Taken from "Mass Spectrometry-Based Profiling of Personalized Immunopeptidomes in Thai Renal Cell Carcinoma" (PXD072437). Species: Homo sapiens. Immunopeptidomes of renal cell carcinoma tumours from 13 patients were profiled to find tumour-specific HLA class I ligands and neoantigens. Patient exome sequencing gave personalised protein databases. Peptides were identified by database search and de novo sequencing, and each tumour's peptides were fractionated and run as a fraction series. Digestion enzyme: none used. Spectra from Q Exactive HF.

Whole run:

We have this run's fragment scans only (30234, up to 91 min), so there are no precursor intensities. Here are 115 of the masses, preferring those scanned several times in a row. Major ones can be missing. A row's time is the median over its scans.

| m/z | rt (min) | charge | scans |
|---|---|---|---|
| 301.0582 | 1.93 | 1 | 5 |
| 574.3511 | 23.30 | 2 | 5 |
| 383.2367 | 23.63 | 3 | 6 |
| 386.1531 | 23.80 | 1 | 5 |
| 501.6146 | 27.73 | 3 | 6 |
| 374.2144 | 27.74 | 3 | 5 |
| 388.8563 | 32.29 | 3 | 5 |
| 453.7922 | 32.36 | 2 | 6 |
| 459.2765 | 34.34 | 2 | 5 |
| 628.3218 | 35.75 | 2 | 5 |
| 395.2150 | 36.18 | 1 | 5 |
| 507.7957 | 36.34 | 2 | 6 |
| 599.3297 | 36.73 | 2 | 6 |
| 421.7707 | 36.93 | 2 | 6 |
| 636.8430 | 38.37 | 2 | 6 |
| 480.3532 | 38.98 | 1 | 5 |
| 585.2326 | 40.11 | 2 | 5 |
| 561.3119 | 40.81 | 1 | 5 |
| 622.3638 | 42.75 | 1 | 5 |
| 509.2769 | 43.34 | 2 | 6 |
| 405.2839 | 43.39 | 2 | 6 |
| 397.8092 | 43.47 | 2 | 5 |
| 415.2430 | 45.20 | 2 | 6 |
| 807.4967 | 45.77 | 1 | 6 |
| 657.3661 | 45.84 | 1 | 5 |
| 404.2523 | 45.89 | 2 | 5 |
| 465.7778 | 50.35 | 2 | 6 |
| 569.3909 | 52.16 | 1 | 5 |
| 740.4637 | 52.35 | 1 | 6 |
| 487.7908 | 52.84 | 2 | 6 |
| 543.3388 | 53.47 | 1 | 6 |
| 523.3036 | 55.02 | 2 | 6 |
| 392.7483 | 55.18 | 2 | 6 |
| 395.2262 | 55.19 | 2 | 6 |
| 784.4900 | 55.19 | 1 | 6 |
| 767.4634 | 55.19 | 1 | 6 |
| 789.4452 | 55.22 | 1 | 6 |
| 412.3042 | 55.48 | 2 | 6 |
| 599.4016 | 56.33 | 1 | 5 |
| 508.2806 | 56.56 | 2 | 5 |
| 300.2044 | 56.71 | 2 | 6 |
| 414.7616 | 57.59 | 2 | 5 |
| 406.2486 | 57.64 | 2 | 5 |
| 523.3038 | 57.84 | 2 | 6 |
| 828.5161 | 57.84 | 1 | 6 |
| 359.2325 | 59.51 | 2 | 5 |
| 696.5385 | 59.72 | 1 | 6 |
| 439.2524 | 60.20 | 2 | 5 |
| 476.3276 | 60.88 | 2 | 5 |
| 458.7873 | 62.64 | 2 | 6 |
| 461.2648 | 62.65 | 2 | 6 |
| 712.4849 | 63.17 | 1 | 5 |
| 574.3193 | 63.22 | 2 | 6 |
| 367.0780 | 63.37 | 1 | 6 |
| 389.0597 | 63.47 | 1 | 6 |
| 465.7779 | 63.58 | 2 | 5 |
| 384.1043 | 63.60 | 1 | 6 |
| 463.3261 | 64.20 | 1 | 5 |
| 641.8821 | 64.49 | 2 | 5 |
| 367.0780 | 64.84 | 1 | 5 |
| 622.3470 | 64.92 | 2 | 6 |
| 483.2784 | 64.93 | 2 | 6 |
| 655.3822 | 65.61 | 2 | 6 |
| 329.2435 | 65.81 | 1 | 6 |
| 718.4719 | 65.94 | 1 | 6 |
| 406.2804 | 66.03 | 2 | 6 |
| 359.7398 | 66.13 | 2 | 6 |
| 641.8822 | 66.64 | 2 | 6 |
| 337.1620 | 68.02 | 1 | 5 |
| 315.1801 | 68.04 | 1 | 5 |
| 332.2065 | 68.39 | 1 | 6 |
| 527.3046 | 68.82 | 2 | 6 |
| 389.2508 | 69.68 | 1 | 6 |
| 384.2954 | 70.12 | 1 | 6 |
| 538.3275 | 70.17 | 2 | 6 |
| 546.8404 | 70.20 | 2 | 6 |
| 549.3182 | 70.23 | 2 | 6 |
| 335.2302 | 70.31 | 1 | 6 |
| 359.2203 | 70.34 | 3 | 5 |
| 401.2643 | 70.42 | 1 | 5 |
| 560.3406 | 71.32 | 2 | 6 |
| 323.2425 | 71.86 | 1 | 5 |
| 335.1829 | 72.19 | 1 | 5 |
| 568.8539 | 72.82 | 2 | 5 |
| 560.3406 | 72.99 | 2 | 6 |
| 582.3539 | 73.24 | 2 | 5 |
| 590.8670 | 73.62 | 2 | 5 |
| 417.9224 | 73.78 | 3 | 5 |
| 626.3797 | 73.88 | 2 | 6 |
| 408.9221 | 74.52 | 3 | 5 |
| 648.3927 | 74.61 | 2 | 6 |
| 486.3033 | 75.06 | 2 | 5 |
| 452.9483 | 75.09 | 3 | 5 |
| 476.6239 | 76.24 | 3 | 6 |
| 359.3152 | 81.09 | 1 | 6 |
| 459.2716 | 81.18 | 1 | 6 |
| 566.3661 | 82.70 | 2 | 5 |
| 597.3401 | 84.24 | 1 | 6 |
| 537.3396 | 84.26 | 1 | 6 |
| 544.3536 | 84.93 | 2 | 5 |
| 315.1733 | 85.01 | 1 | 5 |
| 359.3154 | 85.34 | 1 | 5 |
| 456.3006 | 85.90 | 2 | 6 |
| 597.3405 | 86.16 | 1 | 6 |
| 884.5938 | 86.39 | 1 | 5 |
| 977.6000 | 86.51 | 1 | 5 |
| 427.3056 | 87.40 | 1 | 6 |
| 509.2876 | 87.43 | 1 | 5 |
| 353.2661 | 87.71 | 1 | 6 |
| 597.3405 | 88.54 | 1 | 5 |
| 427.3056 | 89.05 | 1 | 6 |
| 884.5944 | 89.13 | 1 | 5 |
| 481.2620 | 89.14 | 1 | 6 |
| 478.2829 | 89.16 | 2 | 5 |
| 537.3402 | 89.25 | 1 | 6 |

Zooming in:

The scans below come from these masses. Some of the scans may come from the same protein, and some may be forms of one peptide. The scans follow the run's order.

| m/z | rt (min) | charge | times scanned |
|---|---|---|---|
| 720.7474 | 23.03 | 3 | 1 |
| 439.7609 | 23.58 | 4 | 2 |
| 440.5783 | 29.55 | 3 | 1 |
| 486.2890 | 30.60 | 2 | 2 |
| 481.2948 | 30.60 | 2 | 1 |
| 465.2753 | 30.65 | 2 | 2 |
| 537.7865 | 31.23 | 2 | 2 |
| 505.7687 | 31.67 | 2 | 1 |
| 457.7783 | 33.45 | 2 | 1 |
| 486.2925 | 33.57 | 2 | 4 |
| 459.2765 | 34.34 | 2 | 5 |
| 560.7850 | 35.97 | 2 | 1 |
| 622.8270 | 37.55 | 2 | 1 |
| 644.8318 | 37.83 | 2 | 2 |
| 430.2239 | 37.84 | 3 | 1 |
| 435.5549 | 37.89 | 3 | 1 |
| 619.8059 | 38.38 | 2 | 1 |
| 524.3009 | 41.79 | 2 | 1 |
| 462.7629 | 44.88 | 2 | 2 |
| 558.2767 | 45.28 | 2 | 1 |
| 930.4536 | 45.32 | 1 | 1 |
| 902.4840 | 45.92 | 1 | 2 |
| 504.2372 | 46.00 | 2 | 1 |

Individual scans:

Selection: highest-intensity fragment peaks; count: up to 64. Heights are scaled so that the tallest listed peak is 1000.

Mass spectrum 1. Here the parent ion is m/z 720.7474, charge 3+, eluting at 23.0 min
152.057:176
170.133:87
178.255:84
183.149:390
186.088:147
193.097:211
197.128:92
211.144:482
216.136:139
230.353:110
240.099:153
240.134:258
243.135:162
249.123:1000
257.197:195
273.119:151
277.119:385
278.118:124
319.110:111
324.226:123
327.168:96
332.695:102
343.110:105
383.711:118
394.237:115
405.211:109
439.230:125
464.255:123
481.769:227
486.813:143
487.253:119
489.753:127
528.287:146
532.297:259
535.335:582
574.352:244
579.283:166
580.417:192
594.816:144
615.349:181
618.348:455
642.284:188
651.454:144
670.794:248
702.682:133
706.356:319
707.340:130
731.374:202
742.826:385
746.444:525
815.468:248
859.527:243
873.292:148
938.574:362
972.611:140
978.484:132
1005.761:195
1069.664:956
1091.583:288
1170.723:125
Assignments:
183.15  PL-CO internal
211.14  PL internal
216.14  KS internal
243.14  y2-H2O
249.12  a2
257.20  KK internal
277.12  b2
405.21  b3
439.23  b7^2
486.81  y9^2
487.25  b8-NH3^2
535.34  y10^2
580.42  PLIKK internal
594.82  b10^2
618.35  y6
651.45  PLIKKA internal
731.37  b6-H2O
746.44  y7
859.53  y8
972.61  y9
1069.66  y10
1091.58  b9
1170.72  y11
Proposed peptides:
1. FEKSKEQLTPLIKKAGTEL	99%
From: Apolipoprotein A-II (APOA2, P02652)

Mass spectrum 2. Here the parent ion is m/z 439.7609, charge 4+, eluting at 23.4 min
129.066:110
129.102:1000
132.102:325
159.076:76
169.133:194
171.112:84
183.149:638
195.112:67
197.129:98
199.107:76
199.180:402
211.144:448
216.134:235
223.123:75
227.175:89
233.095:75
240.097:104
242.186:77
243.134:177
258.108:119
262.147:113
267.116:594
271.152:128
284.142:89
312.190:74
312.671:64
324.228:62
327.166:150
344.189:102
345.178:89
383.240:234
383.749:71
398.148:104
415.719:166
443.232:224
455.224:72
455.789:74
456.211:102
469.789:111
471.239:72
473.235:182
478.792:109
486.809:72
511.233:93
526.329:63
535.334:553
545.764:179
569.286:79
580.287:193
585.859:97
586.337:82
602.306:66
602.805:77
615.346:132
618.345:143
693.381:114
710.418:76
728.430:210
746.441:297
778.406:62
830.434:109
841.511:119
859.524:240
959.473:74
Against scan 1, this peptide measures about 404.21 Da lighter. Recurring here: scan 1's y6, y7, y8, y9^2 and y10^2.
Assignments:
132.10  y1
199.11  b2-NH3
216.13  b2
243.13  y2-H2O
312.19  LTP internal
324.23  PLI internal
327.17  b3-H2O
344.19  b6^2
345.18  b3
455.22  b4-H2O
456.21  b4-NH3
473.24  b4
486.81  y9^2
526.33  y10-H2O^2
535.33  y10^2
585.86  y11^2
618.35  y6
728.43  y7-H2O
746.44  y7
841.51  y8-H2O
859.52  y8
Proposed peptides:
1. SKEQLTPLIKKAGTEL	99%
From: Apolipoprotein A-II (APOA2, P02652)

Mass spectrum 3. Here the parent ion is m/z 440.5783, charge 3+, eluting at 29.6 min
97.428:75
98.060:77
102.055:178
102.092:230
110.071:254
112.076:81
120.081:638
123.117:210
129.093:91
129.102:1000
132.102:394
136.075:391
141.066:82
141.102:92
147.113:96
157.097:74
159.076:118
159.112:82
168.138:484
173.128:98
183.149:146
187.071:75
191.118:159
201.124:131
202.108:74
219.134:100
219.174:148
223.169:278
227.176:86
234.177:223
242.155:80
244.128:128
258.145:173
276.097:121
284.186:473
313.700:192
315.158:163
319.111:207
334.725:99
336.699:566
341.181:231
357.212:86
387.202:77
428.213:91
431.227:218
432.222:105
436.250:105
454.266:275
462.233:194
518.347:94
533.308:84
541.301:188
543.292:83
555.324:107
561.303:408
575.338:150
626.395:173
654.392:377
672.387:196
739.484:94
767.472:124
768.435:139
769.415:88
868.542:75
Assignments:
102.06  imm(E)
120.08  imm(F)
132.10  y1
201.12  y2-H2O
219.13  y2
244.13  GVS internal
258.15  b2
336.70  y6^2
341.18  PDK internal
357.21  DKI internal
387.20  b3-H2O
428.21  SPDK internal
454.27  PDKI internal
462.23  b4
533.31  a5
541.30  PDKIS internal
543.29  b5-H2O
561.30  b5
575.34  y5
672.39  y6
Proposed peptides:
1. KEFGVSPDKISL	99%
From: Valine--tRNA ligase (VARS1, P26640)

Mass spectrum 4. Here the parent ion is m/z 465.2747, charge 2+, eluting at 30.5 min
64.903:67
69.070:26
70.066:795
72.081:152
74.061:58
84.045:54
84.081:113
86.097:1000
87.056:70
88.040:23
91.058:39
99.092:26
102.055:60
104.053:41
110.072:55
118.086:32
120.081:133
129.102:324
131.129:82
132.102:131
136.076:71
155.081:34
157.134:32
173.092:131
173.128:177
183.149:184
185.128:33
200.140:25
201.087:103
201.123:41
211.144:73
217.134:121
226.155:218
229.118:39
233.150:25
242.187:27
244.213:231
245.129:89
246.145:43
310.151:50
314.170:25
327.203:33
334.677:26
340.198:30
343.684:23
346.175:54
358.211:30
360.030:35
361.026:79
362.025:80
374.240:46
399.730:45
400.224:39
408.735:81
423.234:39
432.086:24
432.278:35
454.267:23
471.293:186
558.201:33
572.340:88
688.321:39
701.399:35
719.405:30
Assignments:
70.07  imm(P)
74.06  imm(T)
84.08  imm(K-NH3)
86.10  imm(L/I)
87.06  imm(N)
120.08  imm(F)
132.10  y1
183.15  a2
211.14  b2
217.13  PF-CO internal
226.16  PK internal
229.12  y2-NH3
245.13  PF internal
246.15  y2
327.20  TPK internal
340.20  b3-H2O
346.18  PFT internal
358.21  b3
374.24  y3
399.73  b7^2
400.22  y7-NH3^2
408.74  y7^2
454.27  y4-NH3
471.29  y4
572.34  y5
701.40  y6-H2O
719.41  y6
Proposed peptides:
1. LPFTPKNI	99%
From: Signal-induced proliferation-associated 1-like protein 3 (SIPA1L3, O60292)

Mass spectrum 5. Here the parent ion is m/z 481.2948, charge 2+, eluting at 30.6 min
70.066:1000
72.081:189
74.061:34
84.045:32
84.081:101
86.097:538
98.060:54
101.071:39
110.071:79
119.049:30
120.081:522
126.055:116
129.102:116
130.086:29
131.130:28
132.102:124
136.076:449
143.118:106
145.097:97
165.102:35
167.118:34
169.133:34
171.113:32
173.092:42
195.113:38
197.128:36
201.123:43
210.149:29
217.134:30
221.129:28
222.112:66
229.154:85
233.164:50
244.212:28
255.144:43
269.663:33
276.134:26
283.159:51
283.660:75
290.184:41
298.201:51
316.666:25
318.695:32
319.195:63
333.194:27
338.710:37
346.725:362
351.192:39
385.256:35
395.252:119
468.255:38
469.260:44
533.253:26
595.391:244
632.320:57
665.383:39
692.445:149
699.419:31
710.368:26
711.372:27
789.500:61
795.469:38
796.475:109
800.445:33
Assignments:
70.07  imm(P)
74.06  a1
86.10  imm(L/I)
132.10  y1
145.10  a2
167.12  PP-CO internal
173.09  b2
195.11  PP internal
298.20  y5^2
346.73  y6^2
385.26  y3
395.25  y7^2
595.39  y5
692.45  y6
789.50  y7
Proposed peptides:
1. TAPPPLPRI	95%
From: Proline-rich nuclear receptor coactivator 1 (PNRC1, Q12796)

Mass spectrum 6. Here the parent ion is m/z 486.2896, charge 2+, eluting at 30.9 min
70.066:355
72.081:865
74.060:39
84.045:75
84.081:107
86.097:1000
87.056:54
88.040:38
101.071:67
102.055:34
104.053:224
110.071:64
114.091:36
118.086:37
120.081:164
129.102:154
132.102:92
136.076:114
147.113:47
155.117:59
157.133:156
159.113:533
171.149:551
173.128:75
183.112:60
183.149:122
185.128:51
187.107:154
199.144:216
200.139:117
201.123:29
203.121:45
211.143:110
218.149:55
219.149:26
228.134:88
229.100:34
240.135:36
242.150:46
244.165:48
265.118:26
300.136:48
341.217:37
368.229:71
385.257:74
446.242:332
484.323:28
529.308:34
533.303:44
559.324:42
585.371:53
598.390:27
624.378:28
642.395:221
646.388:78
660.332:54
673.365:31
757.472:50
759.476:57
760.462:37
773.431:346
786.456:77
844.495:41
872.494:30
Assignments:
70.07  imm(P)
72.08  imm(V)
74.06  imm(T)
86.10  imm(L/I)
104.05  imm(M)
114.09  y1-H2O
132.10  y1
171.15  a2
173.13  TV-CO internal
183.11  TV-H2O internal
199.14  b2
201.12  TV internal
368.23  y3-NH3
385.26  y3
484.32  y4
585.37  y5
624.38  y6-H2O
642.40  y6
773.43  y7
872.49  y8
Proposed peptides:
1. VVMGTVPRL	99%
From: Protein diaphanous homolog 1 (DIAPH1, O60610)

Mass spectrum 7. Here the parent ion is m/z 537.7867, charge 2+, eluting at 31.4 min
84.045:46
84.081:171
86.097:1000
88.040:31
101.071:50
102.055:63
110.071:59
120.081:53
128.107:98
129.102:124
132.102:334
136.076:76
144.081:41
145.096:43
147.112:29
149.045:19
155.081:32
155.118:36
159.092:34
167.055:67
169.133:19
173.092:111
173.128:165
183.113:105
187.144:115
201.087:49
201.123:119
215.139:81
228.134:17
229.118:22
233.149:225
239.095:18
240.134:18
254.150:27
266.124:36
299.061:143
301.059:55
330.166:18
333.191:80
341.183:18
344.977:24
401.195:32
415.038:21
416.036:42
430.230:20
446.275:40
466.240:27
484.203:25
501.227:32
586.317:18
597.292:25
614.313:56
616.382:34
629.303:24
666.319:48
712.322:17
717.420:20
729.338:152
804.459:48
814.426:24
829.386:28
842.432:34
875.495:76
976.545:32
Assignments:
84.05  imm(E-H2O)
84.08  imm(K-NH3)
86.10  imm(L/I)
88.04  imm(D)
102.06  imm(E)
132.10  y1
201.12  ID-CO internal
215.14  y2-H2O
228.13  NI internal
229.12  ID internal
233.15  y2
240.13  b2-H2O
330.17  DIT internal
484.20  b4-NH3
501.23  b4
586.32  a5
597.29  b5-NH3
614.31  b5
712.32  b6-NH3
729.34  b6
814.43  a7
842.43  b7
Proposed peptides:
1. KEENIDITL	99%
From: Adhesion G-protein coupled receptor G6 (ADGRG6, Q86SQ4)

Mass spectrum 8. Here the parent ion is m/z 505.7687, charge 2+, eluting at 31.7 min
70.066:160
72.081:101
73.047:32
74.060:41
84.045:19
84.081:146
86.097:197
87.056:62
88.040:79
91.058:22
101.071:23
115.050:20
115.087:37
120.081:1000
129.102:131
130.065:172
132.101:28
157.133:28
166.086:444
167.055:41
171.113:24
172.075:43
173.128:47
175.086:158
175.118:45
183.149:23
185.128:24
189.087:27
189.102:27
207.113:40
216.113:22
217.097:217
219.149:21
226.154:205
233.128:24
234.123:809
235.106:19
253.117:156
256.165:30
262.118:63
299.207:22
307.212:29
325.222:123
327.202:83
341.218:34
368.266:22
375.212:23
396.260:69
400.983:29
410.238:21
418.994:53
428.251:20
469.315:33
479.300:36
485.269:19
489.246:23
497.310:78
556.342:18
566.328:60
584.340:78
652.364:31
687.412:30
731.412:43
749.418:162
Assignments:
70.07  imm(P)
72.08  imm(V)
74.06  imm(T)
84.08  imm(K-NH3)
87.06  a1
120.08  imm(F)
166.09  y1
171.11  VA internal
189.09  TS internal
226.15  PK internal
234.12  a2
235.11  y2-H2O
253.12  y2
262.12  b2
299.21  KVA internal
325.22  PKV internal
375.21  y7^2
396.26  PKVA internal
497.31  PKVAT internal
584.34  PKVATS internal
652.36  y6
731.41  y7-H2O
749.42  y7
Proposed peptides:
1. NFPKVATSF	95%
From: Pogo transposable element with ZNF domain (POGZ, Q7Z3K3)

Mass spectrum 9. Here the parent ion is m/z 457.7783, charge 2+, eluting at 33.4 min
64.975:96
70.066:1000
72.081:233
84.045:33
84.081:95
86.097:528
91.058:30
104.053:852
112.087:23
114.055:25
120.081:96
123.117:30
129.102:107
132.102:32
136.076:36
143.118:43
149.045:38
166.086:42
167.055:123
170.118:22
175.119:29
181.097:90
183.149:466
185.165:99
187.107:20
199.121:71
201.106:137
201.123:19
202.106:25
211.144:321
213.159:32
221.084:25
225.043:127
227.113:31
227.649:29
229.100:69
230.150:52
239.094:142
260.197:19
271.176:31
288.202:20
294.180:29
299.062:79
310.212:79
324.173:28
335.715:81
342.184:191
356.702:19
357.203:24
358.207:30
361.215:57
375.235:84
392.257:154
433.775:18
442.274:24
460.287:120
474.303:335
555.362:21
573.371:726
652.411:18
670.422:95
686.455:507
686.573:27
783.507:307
Assignments:
70.07  imm(P)
72.08  imm(V)
86.10  imm(L/I)
104.05  imm(M)
112.09  imm(R-NH3)
132.10  y1
183.15  PL-CO internal
185.17  LV-CO internal
187.11  VS internal
201.11  a2
211.14  PL internal
213.16  LV internal
229.10  b2
271.18  y2-NH3
288.20  y2
310.21  PLV internal
324.17  b3-H2O
342.18  b3
358.21  y3-NH3
375.24  y3
392.26  y7^2
442.27  VVSR internal
474.30  y4
555.36  y5-H2O
573.37  y5
652.41  PLVVSR internal
686.46  y6
783.51  y7
Proposed peptides:
1. MPLVVSRI	99%
From: Tyrosine-protein phosphatase non-receptor type 3 (PTPN3, P26045)

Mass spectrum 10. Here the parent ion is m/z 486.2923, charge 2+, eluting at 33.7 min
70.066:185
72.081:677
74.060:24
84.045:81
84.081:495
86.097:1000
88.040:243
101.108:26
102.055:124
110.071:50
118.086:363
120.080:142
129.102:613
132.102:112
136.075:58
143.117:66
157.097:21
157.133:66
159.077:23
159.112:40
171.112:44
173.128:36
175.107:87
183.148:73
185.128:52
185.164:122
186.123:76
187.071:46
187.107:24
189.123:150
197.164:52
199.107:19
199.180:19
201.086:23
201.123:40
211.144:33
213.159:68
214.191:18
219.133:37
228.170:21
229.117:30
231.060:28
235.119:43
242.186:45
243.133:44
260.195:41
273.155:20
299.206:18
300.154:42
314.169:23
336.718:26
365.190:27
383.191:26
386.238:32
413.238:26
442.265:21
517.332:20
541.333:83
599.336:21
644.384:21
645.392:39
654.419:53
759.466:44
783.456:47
Assignments:
72.08  imm(V)
84.05  imm(E-H2O)
84.08  imm(K-NH3)
86.10  imm(L/I)
101.11  a1
102.06  imm(E)
118.09  y1
157.13  LA-CO internal
171.11  y2-H2O
185.13  LA internal
185.16  VL-CO internal
189.12  y2
201.09  AE internal
201.12  EV-CO internal
213.16  VL internal
214.19  a2
229.12  EV internal
242.19  b2
243.13  LE internal
300.15  y3-H2O
314.17  LAE internal
413.24  y4-H2O
442.27  b4
541.33  b5
654.42  b6
783.46  b7
Proposed peptides:
1. KLAEVLEAV	99%
From: Ubiquitin conjugation factor E4 A (UBE4A, Q14139)

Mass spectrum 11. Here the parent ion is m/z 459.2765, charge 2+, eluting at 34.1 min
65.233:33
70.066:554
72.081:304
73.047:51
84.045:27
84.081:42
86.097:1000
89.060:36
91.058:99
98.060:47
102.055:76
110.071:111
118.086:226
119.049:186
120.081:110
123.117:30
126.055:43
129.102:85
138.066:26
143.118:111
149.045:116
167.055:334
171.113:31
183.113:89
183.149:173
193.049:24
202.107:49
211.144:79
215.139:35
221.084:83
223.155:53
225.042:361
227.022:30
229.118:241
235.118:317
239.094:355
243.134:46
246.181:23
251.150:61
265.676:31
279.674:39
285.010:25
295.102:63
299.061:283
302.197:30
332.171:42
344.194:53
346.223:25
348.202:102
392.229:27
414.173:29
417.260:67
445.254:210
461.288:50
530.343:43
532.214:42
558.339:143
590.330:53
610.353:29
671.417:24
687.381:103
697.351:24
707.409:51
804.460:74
Assignments:
70.07  imm(P)
72.08  imm(V)
84.05  imm(E-H2O)
86.10  imm(L/I)
102.06  imm(E)
110.07  imm(H)
118.09  y1
183.15  a2
211.14  b2
215.14  LE-CO internal
223.16  HI-CO internal
229.12  y2-H2O
235.12  PH internal
243.13  LE internal
251.15  HI internal
279.67  b5^2
332.17  PPH internal
348.20  PHI internal
417.26  a4
445.25  b4
461.29  PHIL internal
530.34  a5
558.34  b5
590.33  PHILE internal
610.35  y5
671.42  b6
687.38  PPHILE internal
707.41  y6
804.46  y7
Proposed peptides:
1. LPPHILEV	99%
From: Probable ATP-dependent RNA helicase DDX23 (DDX23, Q9BUQ8)

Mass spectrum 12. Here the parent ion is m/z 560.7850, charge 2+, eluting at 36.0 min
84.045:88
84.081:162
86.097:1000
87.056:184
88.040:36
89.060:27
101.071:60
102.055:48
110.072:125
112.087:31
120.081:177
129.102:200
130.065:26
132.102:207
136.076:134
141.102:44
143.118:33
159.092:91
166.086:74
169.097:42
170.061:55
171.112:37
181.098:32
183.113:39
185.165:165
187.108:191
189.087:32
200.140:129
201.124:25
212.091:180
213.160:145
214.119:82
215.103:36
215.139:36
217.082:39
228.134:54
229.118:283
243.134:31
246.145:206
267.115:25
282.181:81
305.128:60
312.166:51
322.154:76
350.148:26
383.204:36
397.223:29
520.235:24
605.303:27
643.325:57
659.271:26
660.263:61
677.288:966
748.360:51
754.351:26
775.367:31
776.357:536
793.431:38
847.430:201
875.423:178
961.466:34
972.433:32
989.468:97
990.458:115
Assignments:
84.05  imm(E-H2O)
86.10  imm(L/I)
87.06  imm(N)
88.04  imm(D)
102.06  imm(E)
112.09  imm(R-NH3)
120.08  imm(F)
132.10  y1
187.11  DV-CO internal
214.12  VN internal
215.10  DV internal
228.13  y2-H2O
229.12  y2-NH3
246.15  y2
659.27  b5-H2O
660.26  b5-NH3
677.29  b5
748.36  a6
776.36  b6
847.43  a7
875.42  b7
972.43  b8-NH3
989.47  b8
Proposed peptides:
1. REFEDVVNI	99%
From: Protein TASOR (TASOR, Q9UK61)

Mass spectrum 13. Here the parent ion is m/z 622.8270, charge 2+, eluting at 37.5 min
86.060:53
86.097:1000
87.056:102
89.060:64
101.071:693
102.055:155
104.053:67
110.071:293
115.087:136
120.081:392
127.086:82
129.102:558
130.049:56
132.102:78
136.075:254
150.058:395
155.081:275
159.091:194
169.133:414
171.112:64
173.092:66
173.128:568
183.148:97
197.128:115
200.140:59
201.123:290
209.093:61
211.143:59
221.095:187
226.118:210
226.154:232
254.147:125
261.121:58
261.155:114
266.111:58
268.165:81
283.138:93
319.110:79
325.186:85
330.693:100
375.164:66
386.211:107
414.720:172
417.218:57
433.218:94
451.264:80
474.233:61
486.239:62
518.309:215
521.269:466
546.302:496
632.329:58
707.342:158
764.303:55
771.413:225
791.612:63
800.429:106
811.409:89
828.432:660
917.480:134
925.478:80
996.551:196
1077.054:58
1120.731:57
Assignments:
86.10  imm(L/I)
101.07  imm(Q)
102.06  imm(E)
104.05  imm(M)
120.08  imm(F)
150.06  y1
221.10  y2
254.15  GPV internal
268.17  PVA internal
283.14  PQG internal
325.19  GPVA internal
386.21  b6^2
414.72  b7^2
417.22  y4
433.22  b3
474.23  y5
518.31  a4
546.30  b4
771.41  b6
811.41  b7-NH3
828.43  b7
925.48  b8
Proposed peptides:
1. REFLPQGPVAM	99%
From: Methylglutaconyl-CoA hydratase, mitochondrial (AUH, Q13825)

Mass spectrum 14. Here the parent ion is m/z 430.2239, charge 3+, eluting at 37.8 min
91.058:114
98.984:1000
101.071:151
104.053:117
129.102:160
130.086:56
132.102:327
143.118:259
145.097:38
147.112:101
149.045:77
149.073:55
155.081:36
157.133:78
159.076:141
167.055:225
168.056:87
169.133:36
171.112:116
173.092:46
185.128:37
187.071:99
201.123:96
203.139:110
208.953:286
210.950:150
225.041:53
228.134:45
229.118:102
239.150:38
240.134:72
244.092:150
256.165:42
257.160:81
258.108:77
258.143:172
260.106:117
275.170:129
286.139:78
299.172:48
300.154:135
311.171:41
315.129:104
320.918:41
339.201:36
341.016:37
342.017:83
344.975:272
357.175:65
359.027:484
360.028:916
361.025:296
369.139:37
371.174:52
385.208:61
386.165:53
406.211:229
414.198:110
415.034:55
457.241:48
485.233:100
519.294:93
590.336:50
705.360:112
Assignments:
101.07  imm(Q)
104.05  imm(M)
129.10  y1-H2O
130.09  y1-NH3
143.12  a2
147.11  y1
171.11  b2
257.16  y2-H2O
258.14  y2-NH3
275.17  y2
299.17  b3
406.21  y3
414.20  b4
457.24  a5
485.23  b5
519.29  y4
590.34  y5
705.36  y6
Proposed peptides:
1. AVQDAVDALMQK	99%
From: Ran GTPase-activating protein 1 (RANGAP1, P46060)

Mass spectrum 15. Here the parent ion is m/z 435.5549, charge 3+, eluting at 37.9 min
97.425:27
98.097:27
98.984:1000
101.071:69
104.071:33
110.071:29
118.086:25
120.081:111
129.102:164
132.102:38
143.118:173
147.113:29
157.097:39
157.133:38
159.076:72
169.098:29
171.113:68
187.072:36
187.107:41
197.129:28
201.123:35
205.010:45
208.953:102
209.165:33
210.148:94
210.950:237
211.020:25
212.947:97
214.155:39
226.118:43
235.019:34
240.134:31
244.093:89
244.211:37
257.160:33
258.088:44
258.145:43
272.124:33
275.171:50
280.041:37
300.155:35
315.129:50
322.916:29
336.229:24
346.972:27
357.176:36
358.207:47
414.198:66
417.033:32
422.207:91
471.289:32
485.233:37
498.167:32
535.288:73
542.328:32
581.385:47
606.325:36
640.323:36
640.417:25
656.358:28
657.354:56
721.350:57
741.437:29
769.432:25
Compared with scan 14, this peptide measures about 15.99 Da heavier. Recurring here: scan 14's b2, b4, b5, y1 and y2. Shifted by that mass: that scan's y3 to 422.21, y4 to 535.29, y5 to 606.33, y6 to 721.35.
Assignments:
101.07  imm(Q)
129.10  y1-H2O
143.12  a2
147.11  y1
171.11  b2
257.16  y2-H2O
258.15  y2-NH3
275.17  y2
358.21  y3-CH4SO
414.20  b4
422.21  y3
471.29  y4-CH4SO
485.23  b5
535.29  y4
542.33  y5-CH4SO
606.33  y5
657.35  y6-CH4SO
721.35  y6
Proposed peptides:
1. AVQDAVDALM(+15.99)QK	99%
From: Ran GTPase-activating protein 1 (RANGAP1, P46060)

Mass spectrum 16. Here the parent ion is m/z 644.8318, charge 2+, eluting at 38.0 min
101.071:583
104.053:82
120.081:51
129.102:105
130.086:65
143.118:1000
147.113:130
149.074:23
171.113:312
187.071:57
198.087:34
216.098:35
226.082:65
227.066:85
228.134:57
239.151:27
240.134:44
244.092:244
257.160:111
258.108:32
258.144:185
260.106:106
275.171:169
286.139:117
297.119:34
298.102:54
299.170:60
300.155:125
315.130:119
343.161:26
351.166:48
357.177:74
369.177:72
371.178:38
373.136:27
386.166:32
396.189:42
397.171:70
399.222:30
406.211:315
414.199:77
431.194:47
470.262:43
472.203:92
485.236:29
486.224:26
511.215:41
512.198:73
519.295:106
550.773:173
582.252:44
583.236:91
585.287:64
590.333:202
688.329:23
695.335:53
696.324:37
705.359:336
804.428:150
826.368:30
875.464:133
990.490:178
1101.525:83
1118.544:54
The same neutral mass as scan 14, in a different charge state and at about the same time. The peaks in common include that scan's b4, b5, y1, y2, y3, y4, y5 and y6.
Assignments:
101.07  imm(Q)
104.05  imm(M)
129.10  y1-H2O
130.09  y1-NH3
143.12  a2
147.11  y1
171.11  b2
187.07  DA internal
216.10  QD-CO internal
228.13  VQ internal
244.09  QD internal
257.16  y2-H2O
258.14  y2-NH3
260.11  MQ internal
275.17  y2
286.14  DAV internal
299.17  b3
300.16  DAL internal
315.13  QDA internal
343.16  VQD internal
357.18  AVDA internal
396.19  b4-H2O
397.17  b4-NH3
399.22  VDAL internal
406.21  y3
414.20  b4
431.19  DALM internal
485.24  b5
519.30  y4
550.77  y10-H2O^2
590.33  y5
688.33  y6-NH3
705.36  y6
804.43  y7
875.46  y8
990.49  y9
1101.53  y10-NH3
1118.54  y10
Proposed peptides:
1. AVQDAVDALMQK	99%
From: Ran GTPase-activating protein 1 (RANGAP1, P46060)

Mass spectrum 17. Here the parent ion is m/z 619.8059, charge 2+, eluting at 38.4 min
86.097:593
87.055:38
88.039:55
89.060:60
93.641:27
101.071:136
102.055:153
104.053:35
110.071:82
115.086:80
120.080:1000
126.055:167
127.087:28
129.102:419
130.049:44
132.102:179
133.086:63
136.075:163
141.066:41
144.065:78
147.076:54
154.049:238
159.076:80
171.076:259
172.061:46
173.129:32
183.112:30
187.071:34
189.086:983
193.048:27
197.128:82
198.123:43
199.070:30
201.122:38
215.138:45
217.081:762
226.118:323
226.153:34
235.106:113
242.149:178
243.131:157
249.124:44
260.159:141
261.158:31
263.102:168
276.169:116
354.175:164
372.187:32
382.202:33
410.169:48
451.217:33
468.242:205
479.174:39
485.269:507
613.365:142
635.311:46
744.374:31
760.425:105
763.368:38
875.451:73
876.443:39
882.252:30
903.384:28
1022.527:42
Assignments:
86.10  imm(L/I)
88.04  imm(D)
101.07  imm(Q)
102.06  imm(E)
120.08  imm(F)
132.10  y1
189.09  a2
198.12  PQ-CO internal
199.07  b2-H2O
217.08  b2
226.12  PQ internal
226.15  KP internal
235.11  FD-CO internal
242.15  y2-H2O
243.13  y2-NH3
260.16  y2
263.10  FD internal
276.17  FK internal
354.18  PQQ internal
410.17  FDF internal
468.24  y4-NH3
479.17  b4
485.27  y4
613.37  y5
760.43  y6
875.45  y7
1022.53  y8
Proposed peptides:
1. SEFDFKPQQL	99%
From: Ubiquitin conjugation factor E4 A (UBE4A, Q14139)

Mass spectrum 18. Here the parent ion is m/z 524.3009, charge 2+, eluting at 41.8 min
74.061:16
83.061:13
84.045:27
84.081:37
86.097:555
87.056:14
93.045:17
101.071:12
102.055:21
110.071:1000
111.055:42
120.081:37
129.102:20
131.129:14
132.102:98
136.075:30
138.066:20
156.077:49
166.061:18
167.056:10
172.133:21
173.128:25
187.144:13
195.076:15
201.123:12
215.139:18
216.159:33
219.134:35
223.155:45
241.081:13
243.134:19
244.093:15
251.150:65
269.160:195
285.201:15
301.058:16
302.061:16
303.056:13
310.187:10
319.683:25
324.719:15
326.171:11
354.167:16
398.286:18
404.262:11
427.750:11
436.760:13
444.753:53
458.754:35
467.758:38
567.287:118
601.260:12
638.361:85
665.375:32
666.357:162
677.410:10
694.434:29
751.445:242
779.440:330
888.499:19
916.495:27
Assignments:
84.05  a1
86.10  imm(L/I)
101.07  imm(Q)
102.06  imm(E)
110.07  imm(H)
132.10  y1
215.14  EL-CO internal
241.08  b2
243.13  EL internal
251.15  y2-H2O
269.16  y2
326.17  a3
354.17  b3
404.26  y7^2
458.75  b8^2
567.29  b5
638.36  a6
666.36  b6
677.41  y6-NH3
694.43  y6
751.45  a7
779.44  b7
888.50  a8
916.50  b8
Proposed peptides:
1. (-17.03)-QELGRVIHL	99%
From: Matrin-3 (MATR3, P43243)

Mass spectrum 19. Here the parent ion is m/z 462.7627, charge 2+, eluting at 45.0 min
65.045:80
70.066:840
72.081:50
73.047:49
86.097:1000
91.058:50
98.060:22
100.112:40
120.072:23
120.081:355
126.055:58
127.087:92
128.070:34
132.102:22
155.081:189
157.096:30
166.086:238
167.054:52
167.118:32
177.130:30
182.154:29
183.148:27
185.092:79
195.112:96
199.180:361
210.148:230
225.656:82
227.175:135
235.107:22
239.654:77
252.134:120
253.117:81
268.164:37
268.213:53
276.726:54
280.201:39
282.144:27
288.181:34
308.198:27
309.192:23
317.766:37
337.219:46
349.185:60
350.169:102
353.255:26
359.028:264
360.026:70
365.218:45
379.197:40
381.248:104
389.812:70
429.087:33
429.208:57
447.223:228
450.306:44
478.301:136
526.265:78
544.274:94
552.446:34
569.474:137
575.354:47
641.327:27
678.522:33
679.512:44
Assignments:
70.07  imm(P)
86.10  imm(L/I)
120.08  imm(F)
127.09  GP-CO internal
155.08  GP internal
157.10  PS-CO internal
166.09  y1
167.12  PP-CO internal
185.09  PS internal
195.11  PP internal
199.18  a2
227.18  b2
235.11  y2-H2O
252.13  GPP internal
253.12  y2
268.16  LGP internal
282.14  PPS internal
349.19  GPPP internal
350.17  y3
353.26  a4
365.22  LGPP internal
379.20  PPPS internal
381.25  b4
429.21  y4-H2O
447.22  y4
450.31  a5
478.30  b5
526.27  y5-H2O
544.27  y5
575.35  b6
641.33  y6
Proposed peptides:
1. ILGPPPPSF	99%
From: Matrin-3 (MATR3, P43243)

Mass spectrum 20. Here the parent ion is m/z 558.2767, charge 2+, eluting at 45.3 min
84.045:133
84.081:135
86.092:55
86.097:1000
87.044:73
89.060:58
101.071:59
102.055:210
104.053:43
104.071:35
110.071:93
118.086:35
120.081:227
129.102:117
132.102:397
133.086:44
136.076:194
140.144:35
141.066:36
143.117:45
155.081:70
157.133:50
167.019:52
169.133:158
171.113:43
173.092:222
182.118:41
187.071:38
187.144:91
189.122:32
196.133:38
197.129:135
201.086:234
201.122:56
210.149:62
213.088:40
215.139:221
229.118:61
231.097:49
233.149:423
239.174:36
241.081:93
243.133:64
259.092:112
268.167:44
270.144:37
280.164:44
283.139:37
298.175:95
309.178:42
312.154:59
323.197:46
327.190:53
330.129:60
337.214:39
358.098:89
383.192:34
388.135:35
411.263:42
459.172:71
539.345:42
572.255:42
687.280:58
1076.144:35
Assignments:
84.05  imm(E-H2O)
86.10  imm(L/I)
102.06  imm(E)
132.10  y1
169.13  PV-CO internal
173.09  a2
197.13  PV internal
201.09  b2
201.12  VT internal
213.09  DP internal
215.14  y2-H2O
229.12  LD internal
231.10  EE-CO internal
233.15  y2
241.08  EE-H2O internal
243.13  EL internal
259.09  EE internal
280.16  PVT-H2O internal
298.18  PVT internal
312.15  DPV internal
330.13  b3
388.14  EEE internal
411.26  y4-H2O
459.17  b4
572.26  b5
687.28  b6
Proposed peptides:
1. AEEELDPVTL	99%
From: Intraflagellar transport protein 70B (IFT70B, Q8N4P2) (or a close relative)

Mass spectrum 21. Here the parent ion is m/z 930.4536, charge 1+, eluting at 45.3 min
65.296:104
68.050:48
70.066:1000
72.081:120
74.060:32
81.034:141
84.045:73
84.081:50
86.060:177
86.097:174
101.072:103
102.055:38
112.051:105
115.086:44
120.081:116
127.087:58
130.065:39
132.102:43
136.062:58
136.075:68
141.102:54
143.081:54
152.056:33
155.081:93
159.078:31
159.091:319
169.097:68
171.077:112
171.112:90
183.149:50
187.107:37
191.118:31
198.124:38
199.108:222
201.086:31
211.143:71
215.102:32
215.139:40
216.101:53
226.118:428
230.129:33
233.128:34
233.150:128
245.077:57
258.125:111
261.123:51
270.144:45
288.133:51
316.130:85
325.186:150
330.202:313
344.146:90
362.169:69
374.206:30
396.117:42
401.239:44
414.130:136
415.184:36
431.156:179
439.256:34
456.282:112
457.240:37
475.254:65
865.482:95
Assignments:
70.07  imm(P)
72.08  imm(V)
74.06  imm(T)
84.05  imm(E-H2O)
86.10  imm(L/I)
102.06  imm(E)
132.10  y1
159.09  imm(W)
215.14  y2-H2O
233.15  y2
270.14  APT internal
288.13  a2
316.13  b2
330.20  y3
344.15  EDV internal
401.24  y4
415.18  EDVA internal
431.16  b3
Proposed peptides:
1. WEDVAPTL	99%
From: Guanidinoacetate N-methyltransferase (GAMT, Q14353)

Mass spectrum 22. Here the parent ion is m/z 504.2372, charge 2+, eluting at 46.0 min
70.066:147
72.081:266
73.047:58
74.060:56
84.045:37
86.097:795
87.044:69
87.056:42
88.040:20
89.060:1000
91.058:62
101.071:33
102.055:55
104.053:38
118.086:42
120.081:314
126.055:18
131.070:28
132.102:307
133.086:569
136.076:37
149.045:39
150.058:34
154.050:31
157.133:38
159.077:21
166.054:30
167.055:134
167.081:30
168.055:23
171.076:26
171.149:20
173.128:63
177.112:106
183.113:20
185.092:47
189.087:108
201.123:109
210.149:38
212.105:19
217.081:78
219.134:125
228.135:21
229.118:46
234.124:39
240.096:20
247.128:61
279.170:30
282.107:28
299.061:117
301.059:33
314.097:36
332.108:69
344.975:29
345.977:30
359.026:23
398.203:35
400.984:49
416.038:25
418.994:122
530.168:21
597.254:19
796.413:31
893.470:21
Assignments:
70.07  imm(P)
72.08  imm(V)
84.05  imm(E-H2O)
86.10  imm(L/I)
87.06  imm(N)
88.04  imm(D)
102.06  imm(E)
120.08  imm(F)
132.10  y1
189.09  a2
217.08  b2
279.17  y2
314.10  b3-H2O
332.11  b3
398.20  PSVN internal
597.25  b6-H2O
Proposed peptides:
1. SEDPSVNFL	90%
From: Sequestosome-1 (SQSTM1, Q13501)

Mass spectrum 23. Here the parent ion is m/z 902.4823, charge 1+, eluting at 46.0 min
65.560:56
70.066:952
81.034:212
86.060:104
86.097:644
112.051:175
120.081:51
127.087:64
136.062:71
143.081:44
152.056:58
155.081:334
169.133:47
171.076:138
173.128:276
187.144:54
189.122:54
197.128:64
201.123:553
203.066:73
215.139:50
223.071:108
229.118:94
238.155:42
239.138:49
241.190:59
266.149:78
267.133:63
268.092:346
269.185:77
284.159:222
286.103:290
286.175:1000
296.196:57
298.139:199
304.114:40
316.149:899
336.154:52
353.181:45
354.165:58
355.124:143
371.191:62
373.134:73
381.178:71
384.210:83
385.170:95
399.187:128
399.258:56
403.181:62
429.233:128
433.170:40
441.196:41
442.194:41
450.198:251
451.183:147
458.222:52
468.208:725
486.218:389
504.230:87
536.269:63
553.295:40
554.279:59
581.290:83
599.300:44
Assignments:
70.07  imm(P)
86.10  imm(L/I)
127.09  PG-CO internal
155.08  PG internal
173.13  a2
187.14  TI-CO internal
189.12  y2
197.13  TI-H2O internal
201.12  b2
203.07  DS internal
215.14  TI internal
229.12  LD internal
286.10  DST-H2O internal
286.18  y3
304.11  DST internal
316.15  b3
385.17  b4-H2O
399.26  y4
403.18  b4
486.22  b5-H2O
504.23  b5
599.30  b6-H2O
Proposed peptides:
1. SLDSTIPGI	99%
From: Protein LYRIC (MTDH, Q86UE4)

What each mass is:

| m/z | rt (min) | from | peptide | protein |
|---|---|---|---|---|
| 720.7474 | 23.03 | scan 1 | FEKSKEQLTPLIKKAGTEL | APOA2 |
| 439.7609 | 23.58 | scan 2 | SKEQLTPLIKKAGTEL | APOA2 |
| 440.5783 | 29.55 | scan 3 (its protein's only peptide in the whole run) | KEFGVSPDKISL | VARS1 (rests on one peptide) |
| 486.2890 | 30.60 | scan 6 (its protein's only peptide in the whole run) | VVMGTVPRL | DIAPH1 (rests on one peptide) |
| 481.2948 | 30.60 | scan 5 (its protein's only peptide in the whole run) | TAPPPLPRI | PNRC1 (rests on one peptide) |
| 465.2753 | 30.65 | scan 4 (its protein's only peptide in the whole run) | LPFTPKNI | SIPA1L3 (rests on one peptide) |
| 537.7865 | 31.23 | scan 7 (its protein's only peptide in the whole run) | KEENIDITL | ADGRG6 (rests on one peptide) |
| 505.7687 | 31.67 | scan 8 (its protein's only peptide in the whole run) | NFPKVATSF | POGZ (rests on one peptide) |
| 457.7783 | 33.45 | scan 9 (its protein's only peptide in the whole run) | MPLVVSRI | PTPN3 (rests on one peptide) |
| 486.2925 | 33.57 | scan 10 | KLAEVLEAV | UBE4A |
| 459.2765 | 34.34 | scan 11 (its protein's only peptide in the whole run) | LPPHILEV | DDX23 (rests on one peptide) |
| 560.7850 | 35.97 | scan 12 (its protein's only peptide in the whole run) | REFEDVVNI | TASOR (rests on one peptide) |
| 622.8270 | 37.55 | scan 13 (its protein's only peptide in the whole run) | REFLPQGPVAM | AUH (rests on one peptide) |
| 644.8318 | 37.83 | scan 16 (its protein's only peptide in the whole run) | AVQDAVDALMQK | RANGAP1 (rests on one peptide) |
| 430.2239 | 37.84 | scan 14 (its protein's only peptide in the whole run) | AVQDAVDALMQK | RANGAP1 (rests on one peptide) |
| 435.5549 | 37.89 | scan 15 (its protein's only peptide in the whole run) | AVQDAVDALM(+15.99)QK | RANGAP1 (rests on one peptide) |
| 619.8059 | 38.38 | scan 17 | SEFDFKPQQL | UBE4A |
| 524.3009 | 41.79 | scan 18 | (-17.03)-QELGRVIHL | MATR3 |
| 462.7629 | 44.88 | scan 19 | ILGPPPPSF | MATR3 |
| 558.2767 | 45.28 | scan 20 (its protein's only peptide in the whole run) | AEEELDPVTL | IFT70B (or a close relative) (rests on one peptide) |
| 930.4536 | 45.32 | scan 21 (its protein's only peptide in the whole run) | WEDVAPTL | GAMT (rests on one peptide) |
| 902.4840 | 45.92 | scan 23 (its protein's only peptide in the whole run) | SLDSTIPGI | MTDH (rests on one peptide) |
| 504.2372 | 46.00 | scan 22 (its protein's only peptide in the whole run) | SEDPSVNFL | SQSTM1 (rests on one peptide) |

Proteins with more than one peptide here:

- Scans 1 and 2: 2 peptides of Apolipoprotein A-II (APOA2, P02652). These scans cover residues 65-83 of its 100 residues.
- Scans 10 and 17: 2 peptides of Ubiquitin conjugation factor E4 A (UBE4A, Q14139). These scans cover residues 679-687 and 902-911 of its 1066 residues.
- Scans 18 and 19: 2 peptides of Matrin-3 (MATR3, P43243). These scans cover residues 355-363 and 492-500 of its 847 residues.